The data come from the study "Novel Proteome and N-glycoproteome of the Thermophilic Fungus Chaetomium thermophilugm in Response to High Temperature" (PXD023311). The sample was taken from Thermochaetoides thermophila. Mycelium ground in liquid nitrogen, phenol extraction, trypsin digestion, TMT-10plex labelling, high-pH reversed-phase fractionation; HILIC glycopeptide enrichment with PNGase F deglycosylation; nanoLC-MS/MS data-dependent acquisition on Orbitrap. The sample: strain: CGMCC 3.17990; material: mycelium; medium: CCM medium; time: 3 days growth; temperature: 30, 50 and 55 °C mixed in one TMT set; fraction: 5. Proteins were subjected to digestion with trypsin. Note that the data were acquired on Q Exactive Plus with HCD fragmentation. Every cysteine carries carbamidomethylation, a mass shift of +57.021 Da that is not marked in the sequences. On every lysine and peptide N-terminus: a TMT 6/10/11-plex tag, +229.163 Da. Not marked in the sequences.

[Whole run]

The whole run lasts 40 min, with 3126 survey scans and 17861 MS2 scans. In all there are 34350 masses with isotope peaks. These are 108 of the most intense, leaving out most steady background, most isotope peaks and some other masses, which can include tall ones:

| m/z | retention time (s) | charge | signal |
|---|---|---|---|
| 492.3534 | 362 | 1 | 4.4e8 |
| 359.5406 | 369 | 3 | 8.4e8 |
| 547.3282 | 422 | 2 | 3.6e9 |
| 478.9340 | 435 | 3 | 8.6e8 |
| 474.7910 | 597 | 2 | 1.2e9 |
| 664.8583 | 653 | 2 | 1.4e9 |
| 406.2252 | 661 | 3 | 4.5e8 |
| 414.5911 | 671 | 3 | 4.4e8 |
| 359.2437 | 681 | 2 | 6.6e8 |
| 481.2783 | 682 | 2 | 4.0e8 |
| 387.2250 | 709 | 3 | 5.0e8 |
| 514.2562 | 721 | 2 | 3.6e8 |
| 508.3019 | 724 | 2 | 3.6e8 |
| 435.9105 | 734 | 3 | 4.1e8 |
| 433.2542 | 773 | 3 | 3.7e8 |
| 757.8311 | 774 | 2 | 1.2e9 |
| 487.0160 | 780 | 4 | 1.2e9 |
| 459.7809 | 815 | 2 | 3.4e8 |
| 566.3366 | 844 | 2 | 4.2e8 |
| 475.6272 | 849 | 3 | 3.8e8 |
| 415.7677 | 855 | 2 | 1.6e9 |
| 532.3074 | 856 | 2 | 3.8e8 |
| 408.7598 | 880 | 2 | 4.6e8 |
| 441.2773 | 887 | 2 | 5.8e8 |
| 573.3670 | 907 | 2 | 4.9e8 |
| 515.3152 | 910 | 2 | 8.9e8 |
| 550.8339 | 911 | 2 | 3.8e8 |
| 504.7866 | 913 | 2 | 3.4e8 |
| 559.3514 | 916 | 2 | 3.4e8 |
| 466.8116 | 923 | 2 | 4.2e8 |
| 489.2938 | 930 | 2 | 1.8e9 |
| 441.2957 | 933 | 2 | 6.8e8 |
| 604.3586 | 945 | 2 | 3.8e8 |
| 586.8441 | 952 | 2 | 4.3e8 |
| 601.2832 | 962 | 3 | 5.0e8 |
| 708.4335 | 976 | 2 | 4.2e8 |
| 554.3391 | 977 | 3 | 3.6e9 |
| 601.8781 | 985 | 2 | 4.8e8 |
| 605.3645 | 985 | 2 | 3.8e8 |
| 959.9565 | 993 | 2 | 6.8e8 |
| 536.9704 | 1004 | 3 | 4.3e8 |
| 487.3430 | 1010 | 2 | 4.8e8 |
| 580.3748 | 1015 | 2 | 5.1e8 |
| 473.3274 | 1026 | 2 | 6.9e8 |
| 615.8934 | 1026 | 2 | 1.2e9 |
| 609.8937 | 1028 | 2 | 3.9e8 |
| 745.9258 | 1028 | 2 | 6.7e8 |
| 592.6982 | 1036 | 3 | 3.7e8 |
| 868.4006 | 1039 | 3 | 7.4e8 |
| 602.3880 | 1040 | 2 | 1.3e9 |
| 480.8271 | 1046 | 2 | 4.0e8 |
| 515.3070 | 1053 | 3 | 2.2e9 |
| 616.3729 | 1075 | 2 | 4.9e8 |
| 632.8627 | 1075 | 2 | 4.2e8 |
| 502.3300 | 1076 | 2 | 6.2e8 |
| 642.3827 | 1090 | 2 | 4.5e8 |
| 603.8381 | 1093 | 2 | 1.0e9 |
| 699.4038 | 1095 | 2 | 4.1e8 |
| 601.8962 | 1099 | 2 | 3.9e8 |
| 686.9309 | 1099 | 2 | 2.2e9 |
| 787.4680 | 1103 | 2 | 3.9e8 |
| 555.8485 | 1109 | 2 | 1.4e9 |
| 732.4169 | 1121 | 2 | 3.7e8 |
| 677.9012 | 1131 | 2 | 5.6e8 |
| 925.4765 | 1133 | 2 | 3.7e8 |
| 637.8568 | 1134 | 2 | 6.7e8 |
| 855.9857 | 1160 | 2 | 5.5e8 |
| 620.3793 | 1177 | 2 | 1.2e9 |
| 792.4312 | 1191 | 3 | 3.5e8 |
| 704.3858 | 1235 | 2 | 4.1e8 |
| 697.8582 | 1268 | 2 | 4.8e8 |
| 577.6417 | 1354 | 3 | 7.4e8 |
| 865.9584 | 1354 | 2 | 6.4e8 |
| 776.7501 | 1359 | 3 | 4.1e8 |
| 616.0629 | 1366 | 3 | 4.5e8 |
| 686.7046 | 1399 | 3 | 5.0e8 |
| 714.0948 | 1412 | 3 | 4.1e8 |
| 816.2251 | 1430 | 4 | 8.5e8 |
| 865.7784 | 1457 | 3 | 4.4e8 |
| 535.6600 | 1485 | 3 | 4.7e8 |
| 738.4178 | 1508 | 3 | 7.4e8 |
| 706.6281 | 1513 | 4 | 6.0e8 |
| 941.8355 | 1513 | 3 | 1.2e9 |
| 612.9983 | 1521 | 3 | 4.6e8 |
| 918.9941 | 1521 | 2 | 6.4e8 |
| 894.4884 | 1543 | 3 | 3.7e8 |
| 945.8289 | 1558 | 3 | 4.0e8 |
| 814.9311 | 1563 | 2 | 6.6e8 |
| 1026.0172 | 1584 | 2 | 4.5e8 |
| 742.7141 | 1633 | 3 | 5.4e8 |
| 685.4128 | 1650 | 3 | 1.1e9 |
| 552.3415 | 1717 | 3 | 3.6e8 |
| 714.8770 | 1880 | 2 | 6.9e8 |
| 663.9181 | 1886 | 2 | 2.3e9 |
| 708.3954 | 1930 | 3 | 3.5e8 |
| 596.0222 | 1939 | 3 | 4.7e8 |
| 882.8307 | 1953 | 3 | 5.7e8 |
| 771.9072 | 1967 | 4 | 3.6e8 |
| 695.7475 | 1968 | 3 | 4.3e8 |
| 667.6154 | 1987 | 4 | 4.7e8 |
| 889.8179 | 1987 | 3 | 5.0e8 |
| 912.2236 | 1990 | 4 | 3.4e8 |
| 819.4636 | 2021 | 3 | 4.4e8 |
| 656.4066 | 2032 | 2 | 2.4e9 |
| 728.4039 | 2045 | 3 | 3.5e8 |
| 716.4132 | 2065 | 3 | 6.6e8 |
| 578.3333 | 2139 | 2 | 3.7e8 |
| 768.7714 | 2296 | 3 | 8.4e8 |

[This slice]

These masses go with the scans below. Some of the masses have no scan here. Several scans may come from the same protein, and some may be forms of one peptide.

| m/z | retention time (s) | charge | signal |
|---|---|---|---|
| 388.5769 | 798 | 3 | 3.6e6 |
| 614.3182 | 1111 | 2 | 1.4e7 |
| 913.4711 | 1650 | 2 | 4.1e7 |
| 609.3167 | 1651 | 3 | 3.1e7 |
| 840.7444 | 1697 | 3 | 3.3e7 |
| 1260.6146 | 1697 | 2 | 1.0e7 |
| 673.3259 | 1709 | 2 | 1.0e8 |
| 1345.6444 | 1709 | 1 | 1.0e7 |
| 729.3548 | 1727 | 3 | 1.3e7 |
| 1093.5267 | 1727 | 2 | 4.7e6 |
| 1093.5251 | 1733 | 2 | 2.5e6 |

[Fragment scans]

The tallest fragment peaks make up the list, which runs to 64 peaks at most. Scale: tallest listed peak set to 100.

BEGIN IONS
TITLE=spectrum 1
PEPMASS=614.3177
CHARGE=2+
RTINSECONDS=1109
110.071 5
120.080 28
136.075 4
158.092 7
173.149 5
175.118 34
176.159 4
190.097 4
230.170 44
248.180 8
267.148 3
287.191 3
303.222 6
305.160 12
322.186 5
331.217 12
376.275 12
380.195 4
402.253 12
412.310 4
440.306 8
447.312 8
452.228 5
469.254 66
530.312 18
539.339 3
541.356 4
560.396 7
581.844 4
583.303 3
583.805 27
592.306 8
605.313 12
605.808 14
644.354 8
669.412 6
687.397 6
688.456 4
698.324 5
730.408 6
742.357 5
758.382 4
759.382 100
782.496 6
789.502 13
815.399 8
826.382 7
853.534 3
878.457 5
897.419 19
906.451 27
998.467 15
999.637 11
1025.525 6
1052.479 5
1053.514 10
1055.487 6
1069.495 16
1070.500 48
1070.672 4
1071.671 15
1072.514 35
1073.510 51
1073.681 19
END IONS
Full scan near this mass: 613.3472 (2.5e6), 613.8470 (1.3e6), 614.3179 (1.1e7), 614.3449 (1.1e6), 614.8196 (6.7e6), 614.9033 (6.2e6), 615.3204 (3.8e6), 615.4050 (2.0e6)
Interpreted peaks: 759.382 = b5, 469.254 = y3, 230.170 = cleaved tag, 175.118 = y1, 120.080 = F immonium, 906.451 = b6, 897.419 = y7, 530.312 = b3, 605.808 = parent-NH3^2, 331.217 = b1, 402.253 = b2, 305.160 = y2-NH3, 605.313 = parent-H2O^2, 1053.514 = b7, 644.354 = b4, 158.092 = y1-NH3, 826.382 = y6, 303.222 = a1, 1025.525 = a7, 878.457 = a6, 452.228 = y3-NH3, 742.357 = b5-NH3, 698.324 = y5, 322.186 = y2
Sequence: TAQNDFFR
Assignment confidence: 99%
Competing matches: n/a

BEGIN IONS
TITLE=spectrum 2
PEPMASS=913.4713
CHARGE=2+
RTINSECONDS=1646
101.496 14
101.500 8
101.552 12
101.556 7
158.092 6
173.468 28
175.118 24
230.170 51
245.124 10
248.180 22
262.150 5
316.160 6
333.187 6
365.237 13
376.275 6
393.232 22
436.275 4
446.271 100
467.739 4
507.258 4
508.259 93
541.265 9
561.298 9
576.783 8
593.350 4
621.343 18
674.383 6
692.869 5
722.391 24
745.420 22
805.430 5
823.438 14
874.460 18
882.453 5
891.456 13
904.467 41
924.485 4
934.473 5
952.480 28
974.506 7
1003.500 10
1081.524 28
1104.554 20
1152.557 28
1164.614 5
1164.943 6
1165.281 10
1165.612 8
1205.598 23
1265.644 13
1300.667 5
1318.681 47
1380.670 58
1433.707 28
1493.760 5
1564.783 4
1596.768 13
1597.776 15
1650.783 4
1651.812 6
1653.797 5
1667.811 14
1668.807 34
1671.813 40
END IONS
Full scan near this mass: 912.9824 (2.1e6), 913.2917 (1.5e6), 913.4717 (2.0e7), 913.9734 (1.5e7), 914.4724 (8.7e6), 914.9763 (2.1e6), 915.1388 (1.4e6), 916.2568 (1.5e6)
Interpreted peaks: 446.271 = y4, 508.259 = b2, 1380.670 = b10, 230.170 = cleaved tag, 1318.681 = y12, 904.467 = parent-H2O^2, 952.480 = b6, 1152.557 = b8, 1081.524 = b7, 1433.707 = y13, 175.118 = y1, 722.391 = b4, 1205.598 = y11, 745.420 = y7, 393.232 = b1, 1104.554 = y10, 621.343 = b3, 874.460 = y8, 823.438 = b5, 1265.644 = b9, 365.237 = a1, 245.124 = y2-NH3, 1003.500 = y9, 561.298 = y5, 316.160 = y3-NH3, 1651.812 = b13, 333.187 = y3, 674.383 = y6, 158.092 = y1-NH3, 1493.760 = b11, 934.473 = b6-H2O, 262.150 = y2, 805.430 = b5-H2O, 1300.667 = y12-H2O, 593.350 = a3, 924.485 = a6, 1564.783 = b12
Sequence: YDLTTEEALDLASR
Assignment confidence: 99%
Competing matches: n/a

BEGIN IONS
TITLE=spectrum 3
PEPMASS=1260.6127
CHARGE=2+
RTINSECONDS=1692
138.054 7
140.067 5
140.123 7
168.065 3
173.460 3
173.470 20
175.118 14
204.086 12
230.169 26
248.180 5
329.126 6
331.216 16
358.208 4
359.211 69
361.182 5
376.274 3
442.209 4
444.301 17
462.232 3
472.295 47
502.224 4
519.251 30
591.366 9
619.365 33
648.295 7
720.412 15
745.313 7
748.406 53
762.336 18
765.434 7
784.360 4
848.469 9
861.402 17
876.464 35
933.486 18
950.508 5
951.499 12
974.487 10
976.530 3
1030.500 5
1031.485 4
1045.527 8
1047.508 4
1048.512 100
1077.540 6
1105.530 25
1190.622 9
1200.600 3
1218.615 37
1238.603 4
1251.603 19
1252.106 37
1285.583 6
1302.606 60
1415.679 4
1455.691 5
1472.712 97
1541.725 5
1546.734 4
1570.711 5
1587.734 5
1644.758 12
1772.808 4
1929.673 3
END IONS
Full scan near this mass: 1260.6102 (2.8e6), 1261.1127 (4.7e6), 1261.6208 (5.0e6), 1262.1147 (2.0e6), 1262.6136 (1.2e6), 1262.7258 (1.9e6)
Interpreted peaks: 1048.512 = b7, 1472.712 = y14, 359.211 = b1, 1302.606 = y12, 748.406 = b4, 472.295 = b2, 1218.615 = b9, 1252.106 = parent-NH3^2, 876.464 = b5, 619.365 = b3, 519.251 = y5, 230.169 = cleaved tag, 1105.530 = b8, 1251.603 = parent-H2O^2, 933.486 = b6, 762.336 = y7, 444.301 = a2, 861.402 = y8, 331.216 = a1, 720.412 = a4, 175.118 = y1, 1644.758 = y16, 974.487 = y9, 1190.622 = a9, 848.469 = a5, 591.366 = a3, 1045.527 = y10, 648.295 = y6, 745.313 = y7-NH3, 329.126 = internal PCA, 1285.583 = y12-NH3, 1077.540 = a8, 1570.711 = y15-NH3, 1587.734 = y15, 1030.500 = b7-H2O, 361.182 = y3, 1455.691 = y14-NH3, 1772.808 = y17, 1546.734 = b12, 1031.485 = b7-NH3, 442.209 = internal LPCA, 502.224 = y5-NH3, 1415.679 = y13, 462.232 = y4, 1200.600 = b9-H2O
Sequence: EIFEQGN[Deamidated]GLPCALVNEGTGER
Assignment confidence: 99%
Competing matches: n/a

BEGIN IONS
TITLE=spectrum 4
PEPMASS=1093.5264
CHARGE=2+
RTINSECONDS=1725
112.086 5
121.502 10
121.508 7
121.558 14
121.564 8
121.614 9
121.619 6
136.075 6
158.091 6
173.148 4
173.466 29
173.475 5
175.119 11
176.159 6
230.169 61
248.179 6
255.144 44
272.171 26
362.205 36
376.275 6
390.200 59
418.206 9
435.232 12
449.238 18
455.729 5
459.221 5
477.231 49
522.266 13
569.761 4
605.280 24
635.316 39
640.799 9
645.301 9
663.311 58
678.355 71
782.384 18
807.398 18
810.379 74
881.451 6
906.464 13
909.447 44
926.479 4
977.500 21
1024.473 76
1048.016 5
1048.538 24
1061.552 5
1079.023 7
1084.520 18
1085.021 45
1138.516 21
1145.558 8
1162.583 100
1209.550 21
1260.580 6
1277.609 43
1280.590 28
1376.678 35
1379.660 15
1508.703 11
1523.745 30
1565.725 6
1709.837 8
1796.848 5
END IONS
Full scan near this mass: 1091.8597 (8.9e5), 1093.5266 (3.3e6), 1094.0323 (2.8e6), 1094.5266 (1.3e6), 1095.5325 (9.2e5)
Interpreted peaks: 1162.583 = y11, 1024.473 = b6, 810.379 = b4, 678.355 = y6, 230.169 = cleaved tag, 390.200 = b1, 663.311 = b3, 477.231 = b2, 1085.021 = parent-NH3^2, 255.144 = y2-NH3, 909.447 = b5, 1277.609 = y12, 635.316 = a3, 362.205 = a1, 1376.678 = y13, 1523.745 = y14, 1280.590 = b9, 272.171 = y2, 1048.538 = y10, 977.500 = y9, 1209.550 = b8, 1138.516 = b7, 807.398 = y7, 449.238 = a2, 782.384 = a4, 1084.520 = parent-H2O^2, 1379.660 = b10, 906.464 = y8, 522.266 = y4, 435.232 = y3, 1508.703 = b11, 175.119 = y1, 418.206 = y3-NH3, 645.301 = b3-H2O, 1709.837 = y15, 1145.558 = y11-NH3, 1565.725 = b12, 136.075 = Y immonium, 158.091 = y1-NH3, 881.451 = a5, 1260.580 = y12-NH3, 1796.848 = y16, 459.221 = b2-H2O, 112.086 = R-NH3 immonium
Sequence: CSWFVDNAAVEGVSYPR
Assignment confidence: 99%
Competing matches: n/a

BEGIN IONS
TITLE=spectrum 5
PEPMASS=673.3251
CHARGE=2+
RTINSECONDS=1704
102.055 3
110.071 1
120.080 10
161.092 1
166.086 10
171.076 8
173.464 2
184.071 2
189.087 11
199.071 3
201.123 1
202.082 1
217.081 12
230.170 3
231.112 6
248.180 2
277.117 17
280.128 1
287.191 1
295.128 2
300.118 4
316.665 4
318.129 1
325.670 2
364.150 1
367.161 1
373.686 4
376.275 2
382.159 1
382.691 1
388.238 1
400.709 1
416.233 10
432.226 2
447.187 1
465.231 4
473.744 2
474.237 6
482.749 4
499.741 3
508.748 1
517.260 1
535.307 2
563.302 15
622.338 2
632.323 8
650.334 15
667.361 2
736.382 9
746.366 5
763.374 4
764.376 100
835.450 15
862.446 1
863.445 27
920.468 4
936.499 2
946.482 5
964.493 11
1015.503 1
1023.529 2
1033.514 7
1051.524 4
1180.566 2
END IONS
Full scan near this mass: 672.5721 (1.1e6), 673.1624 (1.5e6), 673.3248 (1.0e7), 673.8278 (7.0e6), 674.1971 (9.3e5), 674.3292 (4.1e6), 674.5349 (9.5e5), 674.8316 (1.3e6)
Interpreted peaks: 764.376 = b5, 863.445 = b6, 277.117 = y2-H2O, 563.302 = b3, 650.334 = b4, 835.450 = a6, 217.081 = internal SE, 964.493 = b7, 189.087 = internal TS, 166.086 = y1, 416.233 = b2, 120.080 = F immonium, 736.382 = a5, 171.076 = internal TS-H2O, 632.323 = b4-H2O, 1033.514 = b8-H2O, 746.366 = b5-H2O, 946.482 = b7-H2O, 300.118 = internal TSE-H2O, 1051.524 = b8, 102.055 = E immonium, 199.071 = internal SE-H2O, 230.170 = cleaved tag, 936.499 = a7, 622.338 = a4, 1023.529 = a8, 184.071 = internal SN-H2O, 535.307 = a3, 295.128 = y2, 1180.566 = b9, 202.082 = internal SN, 318.129 = internal TSE, 201.123 = internal VT, 161.092 = internal TS-CO, 364.150 = y3-H2O, 388.238 = a2, 287.191 = b1, 382.159 = y3
Sequence: GEFSNVTSEF
Assignment confidence: 99%
Competing matches: n/a

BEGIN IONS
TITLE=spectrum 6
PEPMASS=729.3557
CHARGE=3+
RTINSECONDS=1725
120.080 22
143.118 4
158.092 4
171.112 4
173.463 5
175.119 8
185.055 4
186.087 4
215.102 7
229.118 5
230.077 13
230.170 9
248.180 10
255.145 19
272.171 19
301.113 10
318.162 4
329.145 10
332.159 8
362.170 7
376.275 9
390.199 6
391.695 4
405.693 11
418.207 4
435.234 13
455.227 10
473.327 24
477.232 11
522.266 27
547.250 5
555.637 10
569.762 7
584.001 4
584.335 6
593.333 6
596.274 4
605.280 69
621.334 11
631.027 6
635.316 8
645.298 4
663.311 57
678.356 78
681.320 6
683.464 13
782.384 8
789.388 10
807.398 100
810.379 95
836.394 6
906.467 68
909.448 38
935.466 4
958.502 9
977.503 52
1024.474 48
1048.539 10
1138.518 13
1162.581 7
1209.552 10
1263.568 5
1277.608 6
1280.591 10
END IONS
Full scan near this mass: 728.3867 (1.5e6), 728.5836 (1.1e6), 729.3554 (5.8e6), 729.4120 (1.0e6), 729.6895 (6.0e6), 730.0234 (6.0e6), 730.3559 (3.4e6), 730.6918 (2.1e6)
The same neutral mass as scan 4, at another charge and at about the same time. Recurring here: scan 4's y4, y6, y7, y8, y9, y10, y11 and y12.
Interpreted peaks: 807.398 = y7, 810.379 = b4, 678.356 = y6, 906.467 = y8, 663.311 = b3, 977.503 = y9, 1024.474 = b6, 909.448 = b5, 522.266 = y4, 120.080 = F immonium, 255.145 = y2-NH3, 272.171 = y2, 230.077 = internal DN, 1138.518 = b7, 435.234 = y3, 477.232 = b2, 621.334 = y5, 301.113 = internal DNA, 1048.539 = y10, 1280.591 = b9, 789.388 = y7-H2O, 329.145 = internal VDN, 1209.552 = b8, 230.170 = cleaved tag, 175.119 = y1, 635.316 = a3, 782.384 = a4, 215.102 = internal VD, 1162.581 = y11, 362.170 = internal FVD, 1277.608 = y12, 390.199 = b1, 1263.568 = b9-NH3, 229.118 = internal VE, 645.298 = b3-H2O, 186.087 = internal NA, 171.112 = internal AV, 418.207 = y3-NH3, 143.118 = internal AV-CO, 158.092 = y1-NH3
Sequence: CSWFVDNAAVEGVSYPR
Assignment confidence: 99%
Competing matches: n/a

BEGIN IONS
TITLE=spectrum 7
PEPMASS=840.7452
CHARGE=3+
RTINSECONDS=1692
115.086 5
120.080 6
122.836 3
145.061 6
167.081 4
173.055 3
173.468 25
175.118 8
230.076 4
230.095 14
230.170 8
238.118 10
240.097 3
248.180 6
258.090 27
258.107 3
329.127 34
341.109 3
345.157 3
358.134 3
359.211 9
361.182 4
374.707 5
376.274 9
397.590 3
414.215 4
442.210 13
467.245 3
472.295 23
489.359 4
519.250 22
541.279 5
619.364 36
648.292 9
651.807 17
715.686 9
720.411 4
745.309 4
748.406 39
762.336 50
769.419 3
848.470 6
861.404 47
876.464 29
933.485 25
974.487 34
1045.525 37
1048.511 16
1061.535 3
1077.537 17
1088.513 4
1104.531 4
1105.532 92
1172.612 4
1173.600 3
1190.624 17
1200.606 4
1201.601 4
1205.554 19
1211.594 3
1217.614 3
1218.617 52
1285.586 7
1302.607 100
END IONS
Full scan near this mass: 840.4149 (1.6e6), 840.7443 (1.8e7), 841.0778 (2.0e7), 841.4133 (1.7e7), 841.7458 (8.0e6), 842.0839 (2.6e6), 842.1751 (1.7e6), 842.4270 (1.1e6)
The same neutral mass as scan 3, at another charge and at about the same time. The peaks in common include that scan's y3, y5, y6, y7, y8, y9, y10 and y12.
Interpreted peaks: 1302.607 = y12, 1105.532 = b8, 1218.617 = b9, 762.336 = y7, 861.404 = y8, 748.406 = b4, 1045.525 = y10, 619.364 = b3, 974.487 = y9, 329.127 = internal PCA, 876.464 = b5, 258.090 = internal PC, 933.485 = b6, 472.295 = b2, 519.250 = y5, 1205.554 = y11, 1190.624 = a9, 651.807 = y12^2, 1077.537 = a8, 1048.511 = b7, 230.095 = internal PC-CO, 442.210 = internal LPCA, 648.292 = y6, 359.211 = b1, 230.170 = cleaved tag, 175.118 = y1, 1285.586 = y12-NH3, 848.470 = a5, 120.080 = F immonium, 145.061 = internal GN[Deamidated]-CO, 541.279 = internal PCALV, 1201.601 = b9-H2O 13C, 1200.606 = b9-H2O, 1088.513 = b8-NH3, 361.182 = y3, 720.411 = a4, 230.076 = internal GN[Deamidated]G, 745.309 = y7-NH3, 173.055 = internal GN[Deamidated], 240.097 = internal EQ-H2O, 358.134 = internal QGN[Deamidated]G, 345.157 = internal CAL, 258.107 = internal EQ
Sequence: EIFEQGN[Deamidated]GLPCALVNEGTGER
Assignment confidence: 99%
Competing matches: n/a

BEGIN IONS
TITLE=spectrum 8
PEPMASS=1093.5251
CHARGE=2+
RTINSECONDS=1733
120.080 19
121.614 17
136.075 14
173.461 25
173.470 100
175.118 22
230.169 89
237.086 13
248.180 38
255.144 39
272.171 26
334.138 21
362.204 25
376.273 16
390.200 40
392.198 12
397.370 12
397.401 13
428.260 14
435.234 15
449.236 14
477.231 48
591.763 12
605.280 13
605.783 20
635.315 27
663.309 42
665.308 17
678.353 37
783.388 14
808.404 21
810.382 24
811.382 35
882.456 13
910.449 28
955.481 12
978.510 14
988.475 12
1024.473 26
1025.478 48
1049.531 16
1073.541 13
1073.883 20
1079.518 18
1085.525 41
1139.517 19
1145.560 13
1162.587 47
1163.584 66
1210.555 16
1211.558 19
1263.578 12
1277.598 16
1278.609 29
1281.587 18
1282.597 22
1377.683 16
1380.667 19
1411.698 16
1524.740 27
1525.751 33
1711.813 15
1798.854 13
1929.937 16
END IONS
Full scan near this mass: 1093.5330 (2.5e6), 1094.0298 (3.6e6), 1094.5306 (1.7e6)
Same precursor as scan 4 and at about the same time. Recurring here: scan 4's b4, b6, y1, y2, y3, y6, y11 and y12.
Interpreted peaks: 230.169 = cleaved tag, 1163.584 = y11 13C, 477.231 = b2, 1162.587 = y11, 663.309 = b3, 390.200 = b1, 255.144 = y2-NH3, 678.353 = y6, 635.315 = a3, 272.171 = y2, 1024.473 = b6, 362.204 = a1, 810.382 = b4, 175.118 = y1, 120.080 = F immonium, 1277.598 = y12, 435.234 = y3, 136.075 = Y immonium, 449.236 = a2, 1145.560 = y11-NH3
Sequence: CSWFVDNAAVEGVSYPR
Assignment confidence: 99%
Competing matches: n/a

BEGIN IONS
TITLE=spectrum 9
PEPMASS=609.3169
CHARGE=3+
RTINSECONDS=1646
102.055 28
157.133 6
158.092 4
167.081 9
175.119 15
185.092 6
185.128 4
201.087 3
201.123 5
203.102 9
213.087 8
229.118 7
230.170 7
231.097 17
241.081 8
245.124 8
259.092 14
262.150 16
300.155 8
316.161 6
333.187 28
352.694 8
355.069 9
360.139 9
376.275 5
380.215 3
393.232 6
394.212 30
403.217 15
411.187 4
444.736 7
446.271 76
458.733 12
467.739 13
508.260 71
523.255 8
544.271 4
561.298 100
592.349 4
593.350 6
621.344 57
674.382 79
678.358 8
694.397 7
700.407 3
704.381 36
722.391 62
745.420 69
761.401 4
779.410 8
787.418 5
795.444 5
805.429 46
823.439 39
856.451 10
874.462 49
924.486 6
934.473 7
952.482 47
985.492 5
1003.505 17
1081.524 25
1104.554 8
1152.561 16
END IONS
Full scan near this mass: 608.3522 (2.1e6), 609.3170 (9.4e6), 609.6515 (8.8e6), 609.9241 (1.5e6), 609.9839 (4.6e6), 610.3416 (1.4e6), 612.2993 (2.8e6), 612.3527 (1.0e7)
Same neutral mass as scan 2, at another charge and at about the same time. Shared peaks include scan 2's y3, y4, y5, y6, y7, y8, y9 and y10.
Interpreted peaks: 561.298 = y5, 674.382 = y6, 446.271 = y4, 508.260 = b2, 745.420 = y7, 722.391 = b4, 621.344 = b3, 874.462 = y8, 952.482 = b6, 805.429 = b5-H2O, 823.439 = b5, 704.381 = b4-H2O, 102.055 = E immonium, 333.187 = y3, 1081.524 = b7, 1003.505 = y9, 231.097 = internal TE, 1152.561 = b8, 262.150 = y2, 175.119 = y1, 259.092 = internal EE, 856.451 = y8-H2O, 360.139 = internal TEE, 203.102 = internal TT, 300.155 = internal ALD, 245.124 = y2-NH3, 213.087 = internal TE-H2O, 241.081 = internal EE-H2O, 1104.554 = y10, 229.118 = internal DL, 230.170 = cleaved tag, 694.397 = a4, 934.473 = b6-H2O, 593.350 = a3, 316.161 = y3-NH3, 393.232 = b1, 924.486 = a6, 185.092 = internal TT-H2O, 157.133 = internal AL-CO, 985.492 = y9-H2O, 795.444 = a5, 201.123 = internal DL-CO, 158.092 = y1-NH3, 544.271 = y5-NH3, 185.128 = internal AL, 201.087 = internal EA
Sequence: YDLTTEEALDLASR
Assignment confidence: 99%
Competing matches: n/a

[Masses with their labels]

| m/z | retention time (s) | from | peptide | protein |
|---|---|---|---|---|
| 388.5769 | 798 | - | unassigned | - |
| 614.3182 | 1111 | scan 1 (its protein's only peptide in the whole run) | TAQNDFFR | MED11 (rests on one peptide) |
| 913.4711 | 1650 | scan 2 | YDLTTEEALDLASR | Proteasome subunit beta (G0SEU9) |
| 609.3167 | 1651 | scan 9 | YDLTTEEALDLASR | Proteasome subunit beta (G0SEU9) |
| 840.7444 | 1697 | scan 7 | EIFEQGN[Deamidated]GLPCALVNEGTGER | 6-phosphogluconolactonase (G0S5Y8) |
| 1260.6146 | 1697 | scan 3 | EIFEQGN[Deamidated]GLPCALVNEGTGER | 6-phosphogluconolactonase (G0S5Y8) |
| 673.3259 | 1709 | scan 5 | GEFSNVTSEF | Proteasome subunit beta (G0SEU9) |
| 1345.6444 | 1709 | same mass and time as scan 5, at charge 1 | GEFSNVTSEF | Proteasome subunit beta (G0SEU9) |
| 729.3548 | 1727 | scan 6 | CSWFVDNAAVEGVSYPR | 6-phosphogluconolactonase (G0S5Y8) |
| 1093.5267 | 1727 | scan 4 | CSWFVDNAAVEGVSYPR | 6-phosphogluconolactonase (G0S5Y8) |
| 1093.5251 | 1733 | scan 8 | CSWFVDNAAVEGVSYPR | 6-phosphogluconolactonase (G0S5Y8) |

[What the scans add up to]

- Scans 2, 5 and 9: 2 peptides of Proteasome subunit beta (CTHT_0059780, G0SEU9, Chaetomium thermophilum). These scans cover residues 215-228 and 274-283 of its 283 residues.
- Scans 3, 4, 6, 7 and 8: 2 peptides of 6-phosphogluconolactonase (CTHT_0025400, G0S5Y8, Chaetomium thermophilum). These scans cover residues 219-256 of its 261 residues.